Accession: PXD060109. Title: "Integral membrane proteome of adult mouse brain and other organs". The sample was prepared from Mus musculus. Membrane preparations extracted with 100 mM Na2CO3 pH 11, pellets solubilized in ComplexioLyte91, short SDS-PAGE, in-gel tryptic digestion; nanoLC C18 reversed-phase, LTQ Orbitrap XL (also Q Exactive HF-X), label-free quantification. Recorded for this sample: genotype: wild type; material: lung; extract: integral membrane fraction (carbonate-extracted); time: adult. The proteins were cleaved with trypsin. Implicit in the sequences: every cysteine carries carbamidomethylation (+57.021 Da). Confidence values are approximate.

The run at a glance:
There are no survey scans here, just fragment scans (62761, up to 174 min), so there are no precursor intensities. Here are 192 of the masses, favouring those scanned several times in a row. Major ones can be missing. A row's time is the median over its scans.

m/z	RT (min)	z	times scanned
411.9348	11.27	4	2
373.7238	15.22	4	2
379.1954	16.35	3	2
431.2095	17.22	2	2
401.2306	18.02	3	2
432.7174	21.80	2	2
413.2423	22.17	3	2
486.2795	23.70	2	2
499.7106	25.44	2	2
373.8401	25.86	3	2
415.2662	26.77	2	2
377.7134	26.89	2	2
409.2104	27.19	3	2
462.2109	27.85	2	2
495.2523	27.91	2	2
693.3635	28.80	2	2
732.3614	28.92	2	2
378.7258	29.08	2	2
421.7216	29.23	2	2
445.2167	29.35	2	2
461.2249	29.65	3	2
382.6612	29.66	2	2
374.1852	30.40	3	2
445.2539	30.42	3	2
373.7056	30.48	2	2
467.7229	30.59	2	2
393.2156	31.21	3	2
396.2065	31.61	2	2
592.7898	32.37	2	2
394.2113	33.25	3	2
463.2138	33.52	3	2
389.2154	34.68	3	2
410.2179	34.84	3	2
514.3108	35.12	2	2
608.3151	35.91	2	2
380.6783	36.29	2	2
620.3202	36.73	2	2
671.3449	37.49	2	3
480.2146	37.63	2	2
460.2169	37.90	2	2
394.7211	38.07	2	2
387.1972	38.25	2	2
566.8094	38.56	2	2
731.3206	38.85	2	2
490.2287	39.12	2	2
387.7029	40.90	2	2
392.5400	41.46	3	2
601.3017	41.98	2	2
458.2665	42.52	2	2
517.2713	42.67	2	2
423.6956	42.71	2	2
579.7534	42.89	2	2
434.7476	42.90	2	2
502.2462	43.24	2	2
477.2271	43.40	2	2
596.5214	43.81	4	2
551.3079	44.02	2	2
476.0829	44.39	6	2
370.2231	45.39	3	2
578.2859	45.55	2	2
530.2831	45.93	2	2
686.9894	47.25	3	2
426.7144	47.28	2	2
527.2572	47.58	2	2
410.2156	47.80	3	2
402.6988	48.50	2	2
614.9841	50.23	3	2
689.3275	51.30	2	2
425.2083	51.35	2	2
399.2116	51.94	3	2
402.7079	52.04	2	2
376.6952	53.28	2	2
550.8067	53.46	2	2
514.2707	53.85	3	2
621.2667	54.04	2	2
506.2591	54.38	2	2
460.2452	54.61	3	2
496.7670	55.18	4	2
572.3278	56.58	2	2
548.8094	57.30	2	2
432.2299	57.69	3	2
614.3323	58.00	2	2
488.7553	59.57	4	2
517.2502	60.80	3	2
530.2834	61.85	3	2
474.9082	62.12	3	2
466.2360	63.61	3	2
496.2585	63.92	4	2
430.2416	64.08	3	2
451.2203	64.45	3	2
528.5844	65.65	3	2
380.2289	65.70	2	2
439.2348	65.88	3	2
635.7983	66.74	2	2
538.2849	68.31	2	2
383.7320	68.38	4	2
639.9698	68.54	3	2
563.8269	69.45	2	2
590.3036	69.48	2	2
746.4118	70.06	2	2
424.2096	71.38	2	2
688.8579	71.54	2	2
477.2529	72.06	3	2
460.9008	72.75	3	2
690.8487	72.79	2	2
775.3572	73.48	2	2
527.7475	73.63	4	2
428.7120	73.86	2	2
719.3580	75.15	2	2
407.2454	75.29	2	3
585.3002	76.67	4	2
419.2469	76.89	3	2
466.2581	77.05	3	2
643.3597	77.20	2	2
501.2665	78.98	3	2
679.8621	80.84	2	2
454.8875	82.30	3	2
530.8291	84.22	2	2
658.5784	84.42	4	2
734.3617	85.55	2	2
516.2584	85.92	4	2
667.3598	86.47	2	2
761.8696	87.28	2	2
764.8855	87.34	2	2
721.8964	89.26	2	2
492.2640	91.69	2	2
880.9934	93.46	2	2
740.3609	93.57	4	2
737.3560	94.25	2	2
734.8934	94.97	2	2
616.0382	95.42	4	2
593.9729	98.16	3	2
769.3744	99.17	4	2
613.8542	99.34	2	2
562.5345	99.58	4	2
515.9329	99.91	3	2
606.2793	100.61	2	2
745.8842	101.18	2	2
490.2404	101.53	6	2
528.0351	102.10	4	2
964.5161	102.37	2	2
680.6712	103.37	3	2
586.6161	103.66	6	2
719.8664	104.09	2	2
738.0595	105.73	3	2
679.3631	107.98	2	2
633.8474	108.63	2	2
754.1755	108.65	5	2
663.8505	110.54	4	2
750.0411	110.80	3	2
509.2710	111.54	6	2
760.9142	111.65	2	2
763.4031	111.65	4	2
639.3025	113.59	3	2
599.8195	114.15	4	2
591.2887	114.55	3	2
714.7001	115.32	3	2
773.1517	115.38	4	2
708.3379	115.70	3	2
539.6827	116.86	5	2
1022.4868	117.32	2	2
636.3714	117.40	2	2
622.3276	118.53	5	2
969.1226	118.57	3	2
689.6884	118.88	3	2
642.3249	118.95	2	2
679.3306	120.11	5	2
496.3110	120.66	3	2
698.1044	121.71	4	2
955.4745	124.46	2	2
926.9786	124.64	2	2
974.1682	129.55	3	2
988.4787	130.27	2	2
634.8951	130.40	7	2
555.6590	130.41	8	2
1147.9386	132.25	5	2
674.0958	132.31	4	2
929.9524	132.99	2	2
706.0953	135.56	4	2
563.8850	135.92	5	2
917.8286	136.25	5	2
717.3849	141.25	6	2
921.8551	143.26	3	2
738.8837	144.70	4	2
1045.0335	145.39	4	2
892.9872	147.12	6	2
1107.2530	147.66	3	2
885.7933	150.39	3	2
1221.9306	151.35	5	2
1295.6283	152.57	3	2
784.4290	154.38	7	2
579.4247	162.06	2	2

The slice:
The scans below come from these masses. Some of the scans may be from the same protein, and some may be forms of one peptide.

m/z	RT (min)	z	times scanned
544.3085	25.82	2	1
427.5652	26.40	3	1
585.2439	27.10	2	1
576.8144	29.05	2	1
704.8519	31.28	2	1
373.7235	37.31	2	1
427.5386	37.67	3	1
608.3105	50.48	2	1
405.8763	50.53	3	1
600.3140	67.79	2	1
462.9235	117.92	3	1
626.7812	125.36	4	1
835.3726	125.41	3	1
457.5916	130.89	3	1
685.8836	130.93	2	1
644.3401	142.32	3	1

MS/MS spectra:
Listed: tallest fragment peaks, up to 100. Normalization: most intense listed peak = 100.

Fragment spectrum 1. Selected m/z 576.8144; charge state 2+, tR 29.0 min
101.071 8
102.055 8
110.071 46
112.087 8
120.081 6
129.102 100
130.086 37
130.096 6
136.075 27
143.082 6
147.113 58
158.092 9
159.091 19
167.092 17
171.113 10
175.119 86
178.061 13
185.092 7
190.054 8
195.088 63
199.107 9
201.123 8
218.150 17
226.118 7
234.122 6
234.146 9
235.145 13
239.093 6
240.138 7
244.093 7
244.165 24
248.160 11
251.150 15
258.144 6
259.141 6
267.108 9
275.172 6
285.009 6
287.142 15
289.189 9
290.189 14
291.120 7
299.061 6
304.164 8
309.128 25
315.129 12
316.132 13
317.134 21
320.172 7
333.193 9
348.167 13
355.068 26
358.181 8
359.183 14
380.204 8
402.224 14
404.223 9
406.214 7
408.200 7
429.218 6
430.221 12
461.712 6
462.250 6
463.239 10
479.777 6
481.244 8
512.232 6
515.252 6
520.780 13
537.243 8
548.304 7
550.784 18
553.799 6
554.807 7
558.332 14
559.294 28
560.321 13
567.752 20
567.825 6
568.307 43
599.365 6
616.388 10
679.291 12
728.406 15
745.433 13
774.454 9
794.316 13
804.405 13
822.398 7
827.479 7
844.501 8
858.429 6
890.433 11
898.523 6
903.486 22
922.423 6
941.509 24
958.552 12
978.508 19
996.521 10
Best candidate: GHNVETALRR, probability 99%
Source protein: Heat shock 70 kDa protein 12B (Hspa12b, Q9CZJ2)
Annotated peaks: [(175.12, "y1"), (616.39, "y5"), (745.43, "y6"), (844.50, "y7"), (958.55, "y8"), (479.78, "y8²⁺"), (548.30, "y9²⁺"), (195.09, "b2"), (309.13, "b3"), (408.20, "b4"), (537.24, "b5"), (978.51, "b9"), (158.09, "y1-NH3"), (599.37, "y5-NH3"), (728.41, "y6-NH3"), (827.48, "y7-NH3"), (941.51, "y8-NH3"), (291.12, "b3-H2O"), (804.41, "b8-H2O"), (481.24, "b9-NH3²⁺"), (167.09, "a2"), (380.20, "a4"), (568.31, "precursor-NH3²⁺"), (102.06, "Imm-E"), (110.07, "Imm-H"), (112.09, "Imm-R-NH3")]

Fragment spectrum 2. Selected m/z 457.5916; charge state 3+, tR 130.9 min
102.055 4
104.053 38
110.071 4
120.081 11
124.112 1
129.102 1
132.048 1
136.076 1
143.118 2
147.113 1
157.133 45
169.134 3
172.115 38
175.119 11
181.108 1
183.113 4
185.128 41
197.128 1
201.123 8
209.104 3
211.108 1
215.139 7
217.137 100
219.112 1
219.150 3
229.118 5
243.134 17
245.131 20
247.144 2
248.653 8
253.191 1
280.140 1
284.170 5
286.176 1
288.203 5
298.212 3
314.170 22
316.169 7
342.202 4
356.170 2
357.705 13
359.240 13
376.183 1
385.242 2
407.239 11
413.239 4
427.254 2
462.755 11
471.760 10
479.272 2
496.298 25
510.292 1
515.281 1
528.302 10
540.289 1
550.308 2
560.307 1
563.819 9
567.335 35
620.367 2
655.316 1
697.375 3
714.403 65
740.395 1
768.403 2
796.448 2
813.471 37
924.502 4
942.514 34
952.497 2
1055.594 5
Best candidate: MLALEVFAHALR, probability 99%
Source protein: Heat shock 70 kDa protein 12B (Hspa12b, Q9CZJ2)
Annotated peaks: [(175.12, "y1"), (288.20, "y2"), (359.24, "y3"), (496.30, "y4"), (248.65, "y4²⁺"), (567.34, "y5"), (284.17, "y5²⁺"), (714.40, "y6"), (357.71, "y6²⁺"), (813.47, "y7"), (407.24, "y7²⁺"), (942.51, "y8"), (471.76, "y8²⁺"), (1055.59, "y9"), (528.30, "y9²⁺"), (563.82, "y10²⁺"), (620.37, "y11²⁺"), (245.13, "b2"), (316.17, "b3"), (479.27, "y4-NH3"), (550.31, "y5-NH3"), (697.38, "y6-NH3"), (796.45, "y7-NH3"), (924.50, "y8-H2O"), (462.76, "y8-H2O²⁺"), (540.29, "b5-H2O"), (217.14, "a2"), (157.13, "LA-CO internal"), (181.11, "AH-CO internal"), (185.13, "LA internal"), (201.12, "EV-CO internal"), (209.10, "AH internal"), (211.11, "EV-H2O internal"), (215.14, "LE-CO internal"), (219.11, "FA internal"), (219.15, "VF-CO internal"), (229.12, "EV internal"), (243.13, "LE internal"), (247.14, "VF internal"), (280.14, "AHA internal"), (298.21, "LAL internal"), (314.17, "ALE internal"), (342.20, "LEV internal"), (356.17, "FAH internal"), (376.18, "EVF internal"), (413.24, "ALEV internal"), (427.25, "LALE internal"), (102.06, "Imm-E"), (104.05, "Imm-M"), (110.07, "Imm-H"), (120.08, "Imm-F")]

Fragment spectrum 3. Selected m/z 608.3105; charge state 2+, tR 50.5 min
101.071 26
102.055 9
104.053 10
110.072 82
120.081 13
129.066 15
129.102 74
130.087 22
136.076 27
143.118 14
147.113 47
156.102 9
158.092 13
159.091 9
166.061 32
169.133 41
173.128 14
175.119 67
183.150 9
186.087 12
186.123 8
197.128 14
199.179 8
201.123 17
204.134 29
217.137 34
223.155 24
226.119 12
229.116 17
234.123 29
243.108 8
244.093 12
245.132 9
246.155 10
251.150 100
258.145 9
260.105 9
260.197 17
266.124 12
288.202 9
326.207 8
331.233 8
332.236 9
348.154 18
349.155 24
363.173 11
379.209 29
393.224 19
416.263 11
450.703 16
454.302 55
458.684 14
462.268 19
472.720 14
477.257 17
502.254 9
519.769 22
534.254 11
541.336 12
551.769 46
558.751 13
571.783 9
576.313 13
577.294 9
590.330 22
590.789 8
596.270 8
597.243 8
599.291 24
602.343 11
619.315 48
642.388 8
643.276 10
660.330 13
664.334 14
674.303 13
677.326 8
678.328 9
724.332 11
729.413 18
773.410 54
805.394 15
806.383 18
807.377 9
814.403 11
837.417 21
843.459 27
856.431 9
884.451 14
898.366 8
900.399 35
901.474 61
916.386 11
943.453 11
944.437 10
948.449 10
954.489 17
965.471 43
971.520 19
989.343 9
Best candidate: LHQLM[+15.9949]DLSSR, probability 99%
Source protein: Heat shock 70 kDa protein 12B (Hspa12b, Q9CZJ2)
Annotated peaks: [(175.12, "y1"), (462.27, "y4"), (577.29, "y5"), (724.33, "y6"), (837.42, "y7"), (965.47, "y8"), (551.77, "y9²⁺"), (251.15, "b2"), (379.21, "b3"), (158.09, "y1-NH3"), (660.33, "y6-CH4SO"), (773.41, "y7-CH4SO"), (901.47, "y8-CH4SO"), (948.45, "y8-NH3"), (519.77, "y9-CH4SO²⁺"), (223.16, "a2"), (576.31, "precursor-CH4SO²⁺"), (101.07, "Imm-Q"), (104.05, "Imm-M"), (110.07, "Imm-H")]
Likely co-fragmented peptide: LMQNSTSPPLK (2+), giving y1 147.11, b2 245.13, y2 260.20, y4 454.30, y5 541.34, y7 729.41, y8 843.46, y9 971.52

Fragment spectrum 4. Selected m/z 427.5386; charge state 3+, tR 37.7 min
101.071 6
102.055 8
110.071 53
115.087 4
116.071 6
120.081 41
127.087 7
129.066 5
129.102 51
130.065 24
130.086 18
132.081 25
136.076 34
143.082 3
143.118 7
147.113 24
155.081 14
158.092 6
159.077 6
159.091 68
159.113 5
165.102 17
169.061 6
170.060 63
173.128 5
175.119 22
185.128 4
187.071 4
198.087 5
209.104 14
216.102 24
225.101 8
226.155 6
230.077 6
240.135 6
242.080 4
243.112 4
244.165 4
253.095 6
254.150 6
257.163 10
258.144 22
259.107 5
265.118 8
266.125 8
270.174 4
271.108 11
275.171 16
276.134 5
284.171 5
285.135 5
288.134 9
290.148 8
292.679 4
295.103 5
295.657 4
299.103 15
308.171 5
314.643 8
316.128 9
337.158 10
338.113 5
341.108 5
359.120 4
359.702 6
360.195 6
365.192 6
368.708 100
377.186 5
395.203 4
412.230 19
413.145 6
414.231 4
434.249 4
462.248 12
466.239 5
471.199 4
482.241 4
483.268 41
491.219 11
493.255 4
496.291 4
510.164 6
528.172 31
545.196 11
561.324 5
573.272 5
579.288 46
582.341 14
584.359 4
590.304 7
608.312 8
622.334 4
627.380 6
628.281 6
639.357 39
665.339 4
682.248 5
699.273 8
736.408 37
Best candidate: WEGGDPGVAHQK, probability 99%
Source protein: Heat shock 70 kDa protein 12B (Hspa12b, Q9CZJ2)
Annotated peaks: [(147.11, "y1"), (275.17, "y2"), (412.23, "y3"), (483.27, "y4"), (582.34, "y5"), (639.36, "y6"), (736.41, "y7"), (368.71, "y7²⁺"), (316.13, "b2"), (545.20, "b5"), (699.27, "b7"), (129.10, "y1-H2O"), (130.09, "y1-NH3"), (257.16, "y2-H2O"), (258.14, "y2-NH3"), (395.20, "y3-NH3"), (466.24, "y4-NH3"), (622.33, "y6-NH3"), (360.20, "y7-NH3²⁺"), (288.13, "a2"), (230.08, "GGD internal"), (254.15, "PGV internal"), (308.17, "VAH internal"), (359.12, "EGGD internal"), (365.19, "GVAH internal"), (462.25, "PGVAH internal"), (590.30, "PGVAHQ internal"), (101.07, "Imm-Q"), (102.06, "Imm-E"), (110.07, "Imm-H"), (159.09, "Imm-W")]

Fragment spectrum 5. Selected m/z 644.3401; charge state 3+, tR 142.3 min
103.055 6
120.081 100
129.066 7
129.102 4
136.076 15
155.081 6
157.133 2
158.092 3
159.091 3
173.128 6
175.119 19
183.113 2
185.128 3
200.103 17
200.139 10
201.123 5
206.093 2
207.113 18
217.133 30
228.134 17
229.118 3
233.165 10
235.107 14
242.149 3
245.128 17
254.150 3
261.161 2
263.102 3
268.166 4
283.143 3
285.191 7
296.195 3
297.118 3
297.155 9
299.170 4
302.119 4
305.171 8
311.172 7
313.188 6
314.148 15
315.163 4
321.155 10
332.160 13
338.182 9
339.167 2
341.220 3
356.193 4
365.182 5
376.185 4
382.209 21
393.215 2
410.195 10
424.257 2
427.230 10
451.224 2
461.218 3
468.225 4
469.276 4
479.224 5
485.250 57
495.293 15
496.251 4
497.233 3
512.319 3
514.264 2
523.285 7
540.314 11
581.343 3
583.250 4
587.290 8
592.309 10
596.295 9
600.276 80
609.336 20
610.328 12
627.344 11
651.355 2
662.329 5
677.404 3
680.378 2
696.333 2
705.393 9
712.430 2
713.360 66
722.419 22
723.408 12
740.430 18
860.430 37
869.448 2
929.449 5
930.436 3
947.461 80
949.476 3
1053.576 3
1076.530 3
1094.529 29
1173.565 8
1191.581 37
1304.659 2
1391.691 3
Best candidate: AGALNISLPFSFIDFYR, probability 99%
Source protein: Heat shock 70 kDa protein 12B (Hspa12b, Q9CZJ2)
Annotated peaks: [(175.12, "y1"), (338.18, "y2"), (485.25, "y3"), (600.28, "y4"), (713.36, "y5"), (860.43, "y6"), (947.46, "y7"), (1094.53, "y8"), (1191.58, "y9"), (596.30, "y9²⁺"), (1304.66, "y10"), (1391.69, "y11"), (129.07, "b2"), (200.10, "b3"), (313.19, "b4"), (427.23, "b5"), (540.31, "b6"), (627.34, "b7"), (740.43, "b8"), (158.09, "y1-NH3"), (321.16, "y2-NH3"), (468.23, "y3-NH3"), (583.25, "y4-NH3"), (696.33, "y5-NH3"), (929.45, "y7-H2O"), (930.44, "y7-NH3"), (1173.57, "y9-H2O"), (587.29, "y9-H2O²⁺"), (523.29, "b6-NH3"), (609.34, "b7-H2O"), (722.42, "b8-H2O"), (723.41, "b8-NH3"), (1053.58, "b11-H2O"), (285.19, "a4"), (512.32, "a6"), (712.43, "a8"), (157.13, "AL-CO internal"), (173.13, "IS-CO internal"), (183.11, "IS-H2O internal"), (185.13, "AL internal"), (200.14, "LN-CO internal"), (201.12, "IS internal"), (207.11, "FS-CO internal"), (217.13, "PF-CO internal"), (228.13, "LN internal"), (229.12, "ID internal"), (233.17, "FI-CO internal"), (235.11, "FS internal"), (242.15, "GAL internal"), (245.13, "PF internal"), (261.16, "FI internal"), (263.10, "DF internal"), (299.17, "ALN internal"), (314.15, "PFS-H2O internal"), (332.16, "PFS internal"), (341.22, "LNI internal"), (356.19, "GALN internal"), (376.19, "FID internal"), (592.31, "PFSFI internal"), (120.08, "Imm-F"), (136.08, "Imm-Y")]

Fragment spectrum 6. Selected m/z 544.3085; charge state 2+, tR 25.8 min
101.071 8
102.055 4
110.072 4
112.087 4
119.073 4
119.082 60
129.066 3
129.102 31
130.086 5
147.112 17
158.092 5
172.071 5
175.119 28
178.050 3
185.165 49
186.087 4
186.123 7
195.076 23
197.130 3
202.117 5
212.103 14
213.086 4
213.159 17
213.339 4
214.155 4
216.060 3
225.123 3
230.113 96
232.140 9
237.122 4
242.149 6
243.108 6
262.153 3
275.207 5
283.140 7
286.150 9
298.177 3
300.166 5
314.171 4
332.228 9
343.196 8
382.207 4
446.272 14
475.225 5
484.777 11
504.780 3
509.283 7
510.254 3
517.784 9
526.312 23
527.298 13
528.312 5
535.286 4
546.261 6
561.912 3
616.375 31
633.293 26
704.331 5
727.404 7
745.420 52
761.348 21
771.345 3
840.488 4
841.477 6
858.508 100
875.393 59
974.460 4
Best candidate: TQLEAVNGKK, probability 99%
Source protein: Heat shock 70 kDa protein 12B (Hspa12b, Q9CZJ2)
Annotated peaks: [(147.11, "y1"), (275.21, "y2"), (332.23, "y3"), (446.27, "y4"), (616.38, "y6"), (745.42, "y7"), (858.51, "y8"), (230.11, "b2"), (343.20, "b3"), (129.10, "y1-H2O"), (130.09, "y1-NH3"), (528.31, "y5-NH3"), (727.40, "y7-H2O"), (840.49, "y8-H2O"), (841.48, "y8-NH3"), (484.78, "y9-H2O²⁺"), (212.10, "b2-H2O"), (213.09, "b2-NH3"), (202.12, "a2"), (172.07, "NG internal"), (186.12, "GK internal"), (214.16, "QL-CO internal"), (242.15, "QL internal"), (300.17, "NGK internal"), (314.17, "LEA internal"), (101.07, "Imm-Q"), (102.06, "Imm-E")]
Likely co-fragmented peptide: LVNGASANEGR (2+), giving y1 175.12, b2 213.16, y2 232.14, y4 475.23, y5 546.26, y6 633.29, y7 704.33, y8 761.35, y9 875.39, y10 974.46

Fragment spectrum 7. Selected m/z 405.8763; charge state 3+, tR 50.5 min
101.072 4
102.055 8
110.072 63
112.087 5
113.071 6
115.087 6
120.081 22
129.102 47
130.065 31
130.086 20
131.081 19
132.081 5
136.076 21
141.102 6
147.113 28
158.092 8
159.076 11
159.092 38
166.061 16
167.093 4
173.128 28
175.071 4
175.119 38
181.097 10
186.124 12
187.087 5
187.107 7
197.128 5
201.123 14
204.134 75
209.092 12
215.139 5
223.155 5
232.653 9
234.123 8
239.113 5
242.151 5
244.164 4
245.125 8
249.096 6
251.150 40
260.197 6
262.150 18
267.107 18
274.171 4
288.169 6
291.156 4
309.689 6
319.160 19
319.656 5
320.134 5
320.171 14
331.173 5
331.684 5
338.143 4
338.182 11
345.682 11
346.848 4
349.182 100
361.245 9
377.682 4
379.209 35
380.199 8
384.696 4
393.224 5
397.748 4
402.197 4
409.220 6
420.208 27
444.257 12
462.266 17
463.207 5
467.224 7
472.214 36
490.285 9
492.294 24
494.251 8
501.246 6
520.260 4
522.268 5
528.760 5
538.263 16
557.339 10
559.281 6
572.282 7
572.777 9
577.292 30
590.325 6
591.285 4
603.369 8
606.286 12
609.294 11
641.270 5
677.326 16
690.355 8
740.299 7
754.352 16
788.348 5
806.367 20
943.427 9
The same neutral mass as scan 3, at another charge and at about the same time. Shared peaks include that scan's b2, b3, y1, y4 and y5.
Best candidate: LHQLM[+15.9949]DLSSR, probability 99%
Source protein: Heat shock 70 kDa protein 12B (Hspa12b, Q9CZJ2)
Annotated peaks: [(175.12, "y1"), (262.15, "y2"), (349.18, "y3"), (462.27, "y4"), (577.29, "y5"), (251.15, "b2"), (379.21, "b3"), (492.29, "b4"), (754.35, "b6"), (377.68, "b6²⁺"), (158.09, "y1-NH3"), (245.13, "y2-NH3"), (331.17, "y3-H2O"), (444.26, "y4-H2O"), (559.28, "y5-H2O"), (690.36, "b6-CH4SO"), (223.16, "a2"), (101.07, "Imm-Q"), (110.07, "Imm-H"), (112.09, "Imm-R-NH3")]

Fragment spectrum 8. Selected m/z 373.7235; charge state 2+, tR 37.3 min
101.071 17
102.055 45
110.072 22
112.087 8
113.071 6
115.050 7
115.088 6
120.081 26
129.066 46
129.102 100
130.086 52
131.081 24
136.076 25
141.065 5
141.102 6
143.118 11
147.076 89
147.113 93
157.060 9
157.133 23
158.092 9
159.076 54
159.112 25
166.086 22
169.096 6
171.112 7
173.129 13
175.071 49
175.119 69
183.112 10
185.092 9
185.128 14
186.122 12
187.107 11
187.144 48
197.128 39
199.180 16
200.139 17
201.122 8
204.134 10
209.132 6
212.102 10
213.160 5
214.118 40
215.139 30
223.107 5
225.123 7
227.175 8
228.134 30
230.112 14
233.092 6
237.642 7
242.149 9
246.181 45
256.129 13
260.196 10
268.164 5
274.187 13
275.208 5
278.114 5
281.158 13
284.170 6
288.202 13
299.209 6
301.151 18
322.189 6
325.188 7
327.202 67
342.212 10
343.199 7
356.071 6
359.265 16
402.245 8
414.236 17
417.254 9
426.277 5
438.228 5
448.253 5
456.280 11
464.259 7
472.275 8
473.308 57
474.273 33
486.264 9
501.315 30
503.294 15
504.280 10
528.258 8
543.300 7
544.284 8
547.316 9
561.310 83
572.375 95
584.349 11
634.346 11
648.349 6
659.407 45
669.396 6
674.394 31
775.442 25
Best candidate: SSVNLVK, probability 99%
Source protein: Heat shock 70 kDa protein 12B (Hspa12b, Q9CZJ2)
Annotated peaks: [(147.11, "y1"), (246.18, "y2"), (359.27, "y3"), (473.31, "y4"), (572.38, "y5"), (659.41, "y6"), (175.07, "b2"), (129.10, "y1-H2O"), (130.09, "y1-NH3"), (456.28, "y4-NH3"), (157.06, "b2-H2O"), (256.13, "b3-H2O"), (147.08, "a2"), (301.15, "SVN internal"), (327.20, "VNL internal"), (414.24, "SVNL internal")]

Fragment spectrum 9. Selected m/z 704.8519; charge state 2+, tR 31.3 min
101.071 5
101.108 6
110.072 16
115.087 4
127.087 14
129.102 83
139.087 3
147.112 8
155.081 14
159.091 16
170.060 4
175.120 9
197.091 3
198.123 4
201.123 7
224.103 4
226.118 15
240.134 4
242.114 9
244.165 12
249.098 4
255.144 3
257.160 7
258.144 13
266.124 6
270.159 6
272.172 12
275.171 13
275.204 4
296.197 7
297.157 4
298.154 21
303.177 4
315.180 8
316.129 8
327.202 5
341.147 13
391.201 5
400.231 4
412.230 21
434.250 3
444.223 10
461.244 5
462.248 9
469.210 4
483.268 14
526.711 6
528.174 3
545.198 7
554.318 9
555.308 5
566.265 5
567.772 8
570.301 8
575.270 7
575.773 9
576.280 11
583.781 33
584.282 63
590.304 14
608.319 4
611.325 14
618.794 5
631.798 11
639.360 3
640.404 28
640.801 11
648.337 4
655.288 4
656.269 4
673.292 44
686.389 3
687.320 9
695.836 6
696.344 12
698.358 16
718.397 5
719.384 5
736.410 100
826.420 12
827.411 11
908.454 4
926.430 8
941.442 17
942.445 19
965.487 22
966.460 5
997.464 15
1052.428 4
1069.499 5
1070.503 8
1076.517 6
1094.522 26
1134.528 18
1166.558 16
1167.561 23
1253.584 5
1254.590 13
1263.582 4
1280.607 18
Relative to scan 4, this peptide measures about 128.10 Da heavier. Shared peaks include scan 4's y1, y2, y3, y4, y6 and y7. Shifted by that mass: scan 4's b2 to 444.22 (b3 here), b5 to 673.29 (b6 here).
Best candidate: KWEGGDPGVAHQK, probability 99%
Source protein: Heat shock 70 kDa protein 12B (Hspa12b, Q9CZJ2)
Annotated peaks: [(147.11, "y1"), (275.17, "y2"), (412.23, "y3"), (483.27, "y4"), (639.36, "y6"), (736.41, "y7"), (908.45, "y9"), (965.49, "y10"), (1094.52, "y11"), (1280.61, "y12"), (640.80, "y12²⁺"), (315.18, "b2"), (444.22, "b3"), (673.29, "b6"), (926.43, "b9"), (997.46, "b10"), (1134.53, "b11"), (567.77, "b11²⁺"), (631.80, "b12²⁺"), (129.10, "y1-H2O"), (257.16, "y2-H2O"), (258.14, "y2-NH3"), (719.38, "y7-NH3"), (1076.52, "y11-H2O"), (1263.58, "y12-NH3"), (298.15, "b2-NH3"), (655.29, "b6-H2O"), (656.27, "b6-NH3"), (101.11, "a1"), (695.84, "precursor-H2O²⁺"), (696.34, "precursor-NH3²⁺"), (462.25, "PGVAH internal"), (590.30, "PGVAHQ internal"), (101.07, "Imm-Q"), (110.07, "Imm-H"), (159.09, "Imm-W")]
Likely co-fragmented peptide: GPSPQDQSGPGGAPR (2+), giving b2 155.08, y1 175.12, b3 242.11, y2 272.17, y4 400.23, y7 611.33, y8 698.36, y9 826.42, y10 941.44, y11 1069.50, y12 1166.56, y13 1253.58

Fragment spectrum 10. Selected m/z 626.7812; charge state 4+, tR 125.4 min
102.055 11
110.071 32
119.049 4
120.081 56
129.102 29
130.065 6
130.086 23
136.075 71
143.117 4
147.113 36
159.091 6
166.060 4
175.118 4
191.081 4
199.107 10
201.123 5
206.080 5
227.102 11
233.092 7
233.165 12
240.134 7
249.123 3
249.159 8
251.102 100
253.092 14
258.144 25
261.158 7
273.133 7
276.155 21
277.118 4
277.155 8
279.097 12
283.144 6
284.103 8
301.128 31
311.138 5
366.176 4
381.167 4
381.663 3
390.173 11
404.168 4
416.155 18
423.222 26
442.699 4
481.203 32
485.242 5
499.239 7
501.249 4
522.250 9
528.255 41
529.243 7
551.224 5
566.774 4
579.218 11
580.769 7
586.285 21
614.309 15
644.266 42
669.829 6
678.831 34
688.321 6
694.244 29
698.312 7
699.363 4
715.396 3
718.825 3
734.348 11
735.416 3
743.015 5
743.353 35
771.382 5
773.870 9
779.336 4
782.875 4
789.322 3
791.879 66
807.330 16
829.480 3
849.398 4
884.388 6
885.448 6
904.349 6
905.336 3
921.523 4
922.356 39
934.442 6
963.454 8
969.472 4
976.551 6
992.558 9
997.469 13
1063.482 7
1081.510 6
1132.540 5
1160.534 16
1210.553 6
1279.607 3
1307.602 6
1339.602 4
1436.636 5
Best candidate: DYYHDLDPEEARDWLYFEK, probability 99%
Source protein: Heat shock 70 kDa protein 12B (Hspa12b, Q9CZJ2)
Annotated peaks: [(147.11, "y1"), (276.16, "y2"), (423.22, "y3"), (586.29, "y4"), (699.36, "y5"), (885.45, "y6"), (614.31, "y9²⁺"), (678.83, "y10²⁺"), (743.35, "y11²⁺"), (791.88, "y12²⁺"), (528.26, "y12³⁺"), (849.40, "y13²⁺"), (963.45, "y15²⁺"), (688.32, "y16³⁺"), (279.10, "b2"), (579.22, "b4"), (694.24, "b5"), (807.33, "b6"), (404.17, "b6²⁺"), (922.36, "b7"), (129.10, "y1-H2O"), (130.09, "y1-NH3"), (258.14, "y2-H2O"), (669.83, "y10-H2O²⁺"), (734.35, "y11-H2O²⁺"), (782.88, "y12-H2O²⁺"), (789.32, "b6-H2O"), (904.35, "b7-H2O"), (251.10, "a2"), (551.22, "a4"), (779.34, "a6"), (199.11, "PE-CO internal"), (227.10, "PE internal"), (249.12, "FE-CO internal"), (249.16, "LY-CO internal"), (253.09, "HD internal"), (273.13, "YH-CO internal"), (277.12, "FE internal"), (277.16, "LY internal"), (283.14, "YF-CO internal"), (301.13, "YH internal"), (311.14, "YF internal"), (366.18, "HDL internal"), (416.16, "YHD internal"), (481.20, "HDLD internal"), (529.24, "YHDL internal"), (698.31, "PEEARD internal"), (102.06, "Imm-E"), (110.07, "Imm-H"), (120.08, "Imm-F"), (136.08, "Imm-Y"), (159.09, "Imm-W")]

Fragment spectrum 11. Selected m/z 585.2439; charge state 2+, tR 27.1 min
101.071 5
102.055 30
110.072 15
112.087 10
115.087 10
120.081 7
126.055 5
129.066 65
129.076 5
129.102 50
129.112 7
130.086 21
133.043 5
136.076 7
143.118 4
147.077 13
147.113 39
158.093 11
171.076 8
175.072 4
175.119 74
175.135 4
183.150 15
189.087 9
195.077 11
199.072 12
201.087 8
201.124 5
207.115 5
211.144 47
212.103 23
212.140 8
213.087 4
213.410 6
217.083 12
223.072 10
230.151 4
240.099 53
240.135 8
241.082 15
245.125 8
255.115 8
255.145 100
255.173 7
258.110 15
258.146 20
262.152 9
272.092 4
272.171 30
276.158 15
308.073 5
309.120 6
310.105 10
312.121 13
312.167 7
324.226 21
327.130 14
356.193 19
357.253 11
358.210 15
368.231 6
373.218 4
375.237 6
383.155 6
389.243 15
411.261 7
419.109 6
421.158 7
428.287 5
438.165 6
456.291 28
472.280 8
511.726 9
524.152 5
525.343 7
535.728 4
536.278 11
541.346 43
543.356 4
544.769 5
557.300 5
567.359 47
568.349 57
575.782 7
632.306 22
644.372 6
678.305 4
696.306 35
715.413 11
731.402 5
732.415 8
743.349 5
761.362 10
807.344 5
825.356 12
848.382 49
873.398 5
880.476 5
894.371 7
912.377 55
Best candidate: EQSECM[+15.9949]LEK, probability 99%
Source protein: Heat shock 70 kDa protein 12B (Hspa12b, Q9CZJ2)
Annotated peaks: [(147.11, "y1"), (276.16, "y2"), (389.24, "y3"), (536.28, "y4"), (696.31, "y5"), (825.36, "y6"), (912.38, "y7"), (258.11, "b2"), (129.10, "y1-H2O"), (130.09, "y1-NH3"), (258.15, "y2-H2O"), (472.28, "y4-CH4SO"), (632.31, "y5-CH4SO"), (678.31, "y5-H2O"), (807.34, "y6-H2O"), (848.38, "y7-CH4SO"), (894.37, "y7-H2O"), (511.73, "y8-H2O²⁺"), (240.10, "b2-H2O"), (241.08, "b2-NH3"), (327.13, "b3-H2O"), (102.06, "a1"), (421.16, "CM[+15.9949]L internal"), (524.15, "SECM[+15.9949] internal"), (101.07, "Imm-Q"), (133.04, "Imm-C(cam)")]

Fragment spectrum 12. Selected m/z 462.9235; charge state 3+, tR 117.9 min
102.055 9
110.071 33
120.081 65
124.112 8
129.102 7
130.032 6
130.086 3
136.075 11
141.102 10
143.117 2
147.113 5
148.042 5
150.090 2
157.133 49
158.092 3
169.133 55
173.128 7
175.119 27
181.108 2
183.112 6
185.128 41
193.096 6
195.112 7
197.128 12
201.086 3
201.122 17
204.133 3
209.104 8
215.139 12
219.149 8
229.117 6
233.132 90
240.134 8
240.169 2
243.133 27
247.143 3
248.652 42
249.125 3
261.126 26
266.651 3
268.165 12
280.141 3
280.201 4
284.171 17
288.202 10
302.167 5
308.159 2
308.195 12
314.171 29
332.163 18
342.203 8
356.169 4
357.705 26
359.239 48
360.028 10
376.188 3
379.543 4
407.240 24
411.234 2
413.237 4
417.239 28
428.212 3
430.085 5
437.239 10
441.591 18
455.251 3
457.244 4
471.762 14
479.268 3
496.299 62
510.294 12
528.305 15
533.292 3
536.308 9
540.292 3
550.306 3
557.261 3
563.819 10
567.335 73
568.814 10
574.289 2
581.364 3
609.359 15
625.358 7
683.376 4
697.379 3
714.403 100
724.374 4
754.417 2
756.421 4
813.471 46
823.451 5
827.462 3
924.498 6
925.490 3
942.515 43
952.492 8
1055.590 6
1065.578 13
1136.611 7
Relative to scan 2, the neutral mass is about 16.00 Da heavier. Recurring here: scan 2's y6²⁺, y7, y7²⁺, y8, y8²⁺, y9, y9²⁺ and y10²⁺. Moved by the same mass: that scan's b2 to 261.13, b3 to 332.16.
Best candidate: M[+15.9949]LALEVFAHALR, probability 99%
Source protein: Heat shock 70 kDa protein 12B (Hspa12b, Q9CZJ2)
Annotated peaks: [(175.12, "y1"), (288.20, "y2"), (359.24, "y3"), (496.30, "y4"), (248.65, "y4²⁺"), (567.34, "y5"), (284.17, "y5²⁺"), (714.40, "y6"), (357.71, "y6²⁺"), (813.47, "y7"), (407.24, "y7²⁺"), (942.52, "y8"), (471.76, "y8²⁺"), (1055.59, "y9"), (528.31, "y9²⁺"), (563.82, "y10²⁺"), (261.13, "b2"), (332.16, "b3"), (574.29, "b5"), (158.09, "y1-NH3"), (479.27, "y4-NH3"), (550.31, "y5-NH3"), (697.38, "y6-NH3"), (924.50, "y8-H2O"), (925.49, "y8-NH3"), (197.13, "b2-CH4SO"), (268.17, "b3-CH4SO"), (510.29, "b5-CH4SO"), (609.36, "b6-CH4SO"), (827.46, "b8-CH4SO"), (233.13, "a2"), (441.59, "precursor-CH4SO³⁺"), (457.24, "precursor-NH3³⁺"), (157.13, "LA-CO internal"), (181.11, "AH-CO internal"), (185.13, "LA internal"), (201.12, "EV-CO internal"), (209.10, "AH internal"), (215.14, "LE-CO internal"), (219.15, "VF-CO internal"), (229.12, "EV internal"), (243.13, "LE internal"), (247.14, "VF internal"), (280.14, "AHA internal"), (314.17, "ALE internal"), (342.20, "LEV internal"), (356.17, "FAH internal"), (376.19, "EVF internal"), (413.24, "ALEV internal"), (102.06, "Imm-E"), (110.07, "Imm-H"), (120.08, "Imm-F")]

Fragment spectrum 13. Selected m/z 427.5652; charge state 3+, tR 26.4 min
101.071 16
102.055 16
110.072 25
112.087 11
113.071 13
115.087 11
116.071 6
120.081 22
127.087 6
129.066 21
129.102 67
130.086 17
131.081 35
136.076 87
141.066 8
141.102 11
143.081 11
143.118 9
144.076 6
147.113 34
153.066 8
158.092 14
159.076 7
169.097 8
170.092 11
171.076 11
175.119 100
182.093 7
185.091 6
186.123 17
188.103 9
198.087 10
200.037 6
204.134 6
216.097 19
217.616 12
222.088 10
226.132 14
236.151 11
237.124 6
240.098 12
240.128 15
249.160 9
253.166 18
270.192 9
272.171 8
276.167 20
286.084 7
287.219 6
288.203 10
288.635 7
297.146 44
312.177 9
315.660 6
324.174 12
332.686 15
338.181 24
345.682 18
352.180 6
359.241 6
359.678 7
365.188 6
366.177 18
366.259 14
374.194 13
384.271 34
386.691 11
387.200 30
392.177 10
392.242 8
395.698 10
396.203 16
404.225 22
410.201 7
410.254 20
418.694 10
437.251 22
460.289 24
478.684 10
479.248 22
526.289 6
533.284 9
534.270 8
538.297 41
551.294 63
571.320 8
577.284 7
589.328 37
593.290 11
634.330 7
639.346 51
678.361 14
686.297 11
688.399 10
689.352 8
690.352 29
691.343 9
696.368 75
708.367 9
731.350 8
Best candidate: QRGHNVETALR, probability 99%
Source protein: Heat shock 70 kDa protein 12B (Hspa12b, Q9CZJ2)
Annotated peaks: [(175.12, "y1"), (288.20, "y2"), (359.24, "y3"), (460.29, "y4"), (589.33, "y5"), (688.40, "y6"), (479.25, "b4"), (240.13, "b4²⁺"), (593.29, "b5"), (297.15, "b5²⁺"), (158.09, "y1-NH3"), (270.19, "y2-H2O"), (571.32, "y5-H2O"), (324.17, "b3-H2O"), (288.64, "b5-NH3²⁺"), (101.07, "a1"), (102.06, "Imm-E"), (110.07, "Imm-H"), (112.09, "Imm-R-NH3")]

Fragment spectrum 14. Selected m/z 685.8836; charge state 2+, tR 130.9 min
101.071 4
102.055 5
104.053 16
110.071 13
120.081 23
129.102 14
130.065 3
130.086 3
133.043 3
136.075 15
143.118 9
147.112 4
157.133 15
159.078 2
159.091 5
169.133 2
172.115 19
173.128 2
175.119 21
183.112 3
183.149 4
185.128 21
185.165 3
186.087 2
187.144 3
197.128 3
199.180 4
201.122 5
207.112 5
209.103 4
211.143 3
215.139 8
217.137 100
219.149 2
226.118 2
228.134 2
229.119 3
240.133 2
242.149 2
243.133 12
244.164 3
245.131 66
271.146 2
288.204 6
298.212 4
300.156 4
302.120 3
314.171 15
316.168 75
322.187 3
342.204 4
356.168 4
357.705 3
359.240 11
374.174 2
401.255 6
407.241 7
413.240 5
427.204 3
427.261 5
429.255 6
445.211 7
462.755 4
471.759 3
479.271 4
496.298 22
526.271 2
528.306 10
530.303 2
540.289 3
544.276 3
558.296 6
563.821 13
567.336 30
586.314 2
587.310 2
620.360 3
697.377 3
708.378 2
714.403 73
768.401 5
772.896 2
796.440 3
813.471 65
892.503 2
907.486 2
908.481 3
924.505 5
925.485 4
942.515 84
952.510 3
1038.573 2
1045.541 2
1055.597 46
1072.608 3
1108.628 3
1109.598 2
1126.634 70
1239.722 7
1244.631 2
Same neutral mass as scan 2, in a different charge state and at about the same time. Shared peaks include that scan's y7, y7²⁺, y8, y8²⁺, y9, y9²⁺, y10²⁺ and y11²⁺.
Best candidate: MLALEVFAHALR, probability 99%
Source protein: Heat shock 70 kDa protein 12B (Hspa12b, Q9CZJ2)
Annotated peaks: [(175.12, "y1"), (288.20, "y2"), (359.24, "y3"), (496.30, "y4"), (567.34, "y5"), (714.40, "y6"), (357.71, "y6²⁺"), (813.47, "y7"), (407.24, "y7²⁺"), (942.52, "y8"), (471.76, "y8²⁺"), (1055.60, "y9"), (528.31, "y9²⁺"), (1126.63, "y10"), (563.82, "y10²⁺"), (1239.72, "y11"), (620.36, "y11²⁺"), (245.13, "b2"), (316.17, "b3"), (429.26, "b4"), (558.30, "b5"), (479.27, "y4-NH3"), (697.38, "y6-NH3"), (796.44, "y7-NH3"), (924.51, "y8-H2O"), (925.49, "y8-NH3"), (462.76, "y8-H2O²⁺"), (1038.57, "y9-NH3"), (1108.63, "y10-H2O"), (540.29, "b5-H2O"), (217.14, "a2"), (401.26, "a4"), (530.30, "a5"), (157.13, "LA-CO internal"), (185.13, "LA internal"), (201.12, "EV-CO internal"), (209.10, "AH internal"), (229.12, "EV internal"), (298.21, "LAL internal"), (314.17, "ALE internal"), (322.19, "HAL internal"), (342.20, "LEV internal"), (413.24, "ALEV internal"), (102.06, "Imm-E"), (104.05, "Imm-M"), (110.07, "Imm-H"), (120.08, "Imm-F")]
Likely co-fragmented peptide: LEGVLAEVAQHYQDTLIR (3+), giving b2 243.13, b3 300.16, y7 908.48, y8 1045.54, y10 1244.63

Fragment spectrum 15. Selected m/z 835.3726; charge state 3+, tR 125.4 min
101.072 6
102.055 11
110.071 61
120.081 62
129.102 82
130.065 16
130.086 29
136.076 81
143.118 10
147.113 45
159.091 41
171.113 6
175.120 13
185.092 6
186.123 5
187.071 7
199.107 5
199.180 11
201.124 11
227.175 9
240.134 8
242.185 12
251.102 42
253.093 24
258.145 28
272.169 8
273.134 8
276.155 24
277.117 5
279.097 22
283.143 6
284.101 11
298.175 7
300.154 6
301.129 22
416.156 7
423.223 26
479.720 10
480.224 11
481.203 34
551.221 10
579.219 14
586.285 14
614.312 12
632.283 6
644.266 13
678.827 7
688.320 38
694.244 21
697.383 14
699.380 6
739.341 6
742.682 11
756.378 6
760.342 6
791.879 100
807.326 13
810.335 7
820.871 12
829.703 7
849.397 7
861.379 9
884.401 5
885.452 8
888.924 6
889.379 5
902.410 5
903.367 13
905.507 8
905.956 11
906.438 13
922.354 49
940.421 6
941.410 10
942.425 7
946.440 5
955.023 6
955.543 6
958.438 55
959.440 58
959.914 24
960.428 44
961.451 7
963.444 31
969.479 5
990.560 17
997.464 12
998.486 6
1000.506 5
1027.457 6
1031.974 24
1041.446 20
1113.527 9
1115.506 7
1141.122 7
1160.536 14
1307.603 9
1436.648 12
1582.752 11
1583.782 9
The same neutral mass as scan 10, in a different charge state and at about the same time. The peaks in common include that scan's y5, y6, y9²⁺, y10²⁺, y12²⁺, y13²⁺, y15²⁺ and y16³⁺.
Best candidate: DYYHDLDPEEARDWLYFEK, probability 99%
Source protein: Heat shock 70 kDa protein 12B (Hspa12b, Q9CZJ2)
Annotated peaks: [(147.11, "y1"), (276.16, "y2"), (423.22, "y3"), (586.29, "y4"), (699.38, "y5"), (885.45, "y6"), (614.31, "y9²⁺"), (678.83, "y10²⁺"), (1582.75, "y12"), (791.88, "y12²⁺"), (849.40, "y13²⁺"), (963.44, "y15²⁺"), (1031.97, "y16²⁺"), (688.32, "y16³⁺"), (279.10, "b2"), (579.22, "b4"), (694.24, "b5"), (807.33, "b6"), (922.35, "b7"), (810.34, "b13²⁺"), (903.37, "b14²⁺"), (959.91, "b15²⁺"), (1041.45, "b16²⁺"), (129.10, "y1-H2O"), (130.09, "y1-NH3"), (258.15, "y2-H2O"), (251.10, "a2"), (551.22, "a4"), (829.70, "precursor-NH3³⁺"), (253.09, "HD internal"), (273.13, "YH-CO internal"), (277.12, "FE internal"), (301.13, "YH internal"), (416.16, "YHD internal"), (481.20, "HDLD internal"), (102.06, "Imm-E"), (110.07, "Imm-H"), (120.08, "Imm-F"), (136.08, "Imm-Y"), (159.09, "Imm-W")]

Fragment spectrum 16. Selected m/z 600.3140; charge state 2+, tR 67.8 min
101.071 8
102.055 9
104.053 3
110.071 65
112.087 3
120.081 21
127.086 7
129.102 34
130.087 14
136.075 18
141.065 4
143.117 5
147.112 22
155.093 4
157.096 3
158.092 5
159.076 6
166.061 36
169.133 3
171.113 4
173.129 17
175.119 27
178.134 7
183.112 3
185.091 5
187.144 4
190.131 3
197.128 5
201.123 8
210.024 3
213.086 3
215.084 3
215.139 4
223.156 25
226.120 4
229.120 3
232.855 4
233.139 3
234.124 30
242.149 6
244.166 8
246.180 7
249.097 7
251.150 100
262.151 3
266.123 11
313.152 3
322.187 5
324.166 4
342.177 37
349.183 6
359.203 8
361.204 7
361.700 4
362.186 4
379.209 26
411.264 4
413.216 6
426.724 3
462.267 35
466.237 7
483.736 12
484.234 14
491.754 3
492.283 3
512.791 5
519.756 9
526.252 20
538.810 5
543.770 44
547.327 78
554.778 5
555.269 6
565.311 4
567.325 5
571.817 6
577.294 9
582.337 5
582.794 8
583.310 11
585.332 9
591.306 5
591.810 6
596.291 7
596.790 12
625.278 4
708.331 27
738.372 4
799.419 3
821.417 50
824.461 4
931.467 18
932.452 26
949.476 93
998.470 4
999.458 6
Compared with scan 3, this peptide measures about 15.99 Da lighter. The peaks in common include that scan's b2, b3, y1, y4 and y5. Moved by the same mass, divided by the ion's charge: that scan's y6 to 708.33, y7 to 821.42, y8 to 949.48, y9²⁺ to 543.77.
Best candidate: LHQLMDLSSR, probability 99%
Source protein: Heat shock 70 kDa protein 12B (Hspa12b, Q9CZJ2)
Annotated peaks: [(175.12, "y1"), (262.15, "y2"), (349.18, "y3"), (462.27, "y4"), (577.29, "y5"), (708.33, "y6"), (821.42, "y7"), (949.48, "y8"), (543.77, "y9²⁺"), (251.15, "b2"), (379.21, "b3"), (158.09, "y1-NH3"), (931.47, "y8-H2O"), (932.45, "y8-NH3"), (466.24, "y8-H2O²⁺"), (233.14, "b2-H2O"), (362.19, "b3-NH3"), (223.16, "a2"), (591.31, "precursor-H2O²⁺"), (173.13, "LS-CO internal"), (183.11, "LS-H2O internal"), (201.12, "LS internal"), (229.12, "DL internal"), (242.15, "QL internal"), (266.12, "HQ internal"), (101.07, "Imm-Q"), (104.05, "Imm-M"), (110.07, "Imm-H"), (112.09, "Imm-R-NH3"), (591.81, "precursor-H2O²⁺ isotope")]

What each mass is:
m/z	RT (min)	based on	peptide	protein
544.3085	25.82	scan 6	TQLEAVNGKK	Hspa12b
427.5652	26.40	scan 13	QRGHNVETALR	Hspa12b
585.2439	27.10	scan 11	EQSECM[+15.9949]LEK	Hspa12b
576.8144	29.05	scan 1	GHNVETALRR	Hspa12b
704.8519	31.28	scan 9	KWEGGDPGVAHQK	Hspa12b
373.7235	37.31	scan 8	SSVNLVK	Hspa12b
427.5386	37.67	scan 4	WEGGDPGVAHQK	Hspa12b
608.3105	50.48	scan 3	LHQLM[+15.9949]DLSSR	Hspa12b
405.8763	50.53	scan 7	LHQLM[+15.9949]DLSSR	Hspa12b
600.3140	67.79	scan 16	LHQLMDLSSR	Hspa12b
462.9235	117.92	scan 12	M[+15.9949]LALEVFAHALR	Hspa12b
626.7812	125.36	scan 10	DYYHDLDPEEARDWLYFEK	Hspa12b
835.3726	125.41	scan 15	DYYHDLDPEEARDWLYFEK	Hspa12b
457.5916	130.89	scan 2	MLALEVFAHALR	Hspa12b
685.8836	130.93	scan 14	MLALEVFAHALR	Hspa12b
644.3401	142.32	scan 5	AGALNISLPFSFIDFYR	Hspa12b

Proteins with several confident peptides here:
- Scans 1, 2, 3, 4, 5, 6, 7, 8, 9, 10, 11, 12, 13, 14, 15 and 16: 11 peptides of Heat shock 70 kDa protein 12B (Hspa12b, Q9CZJ2). These scans cover residues 90-102, 124-142, 157-178, 190-198, 255-264, 403-419 and 421-439 of its 685 residues.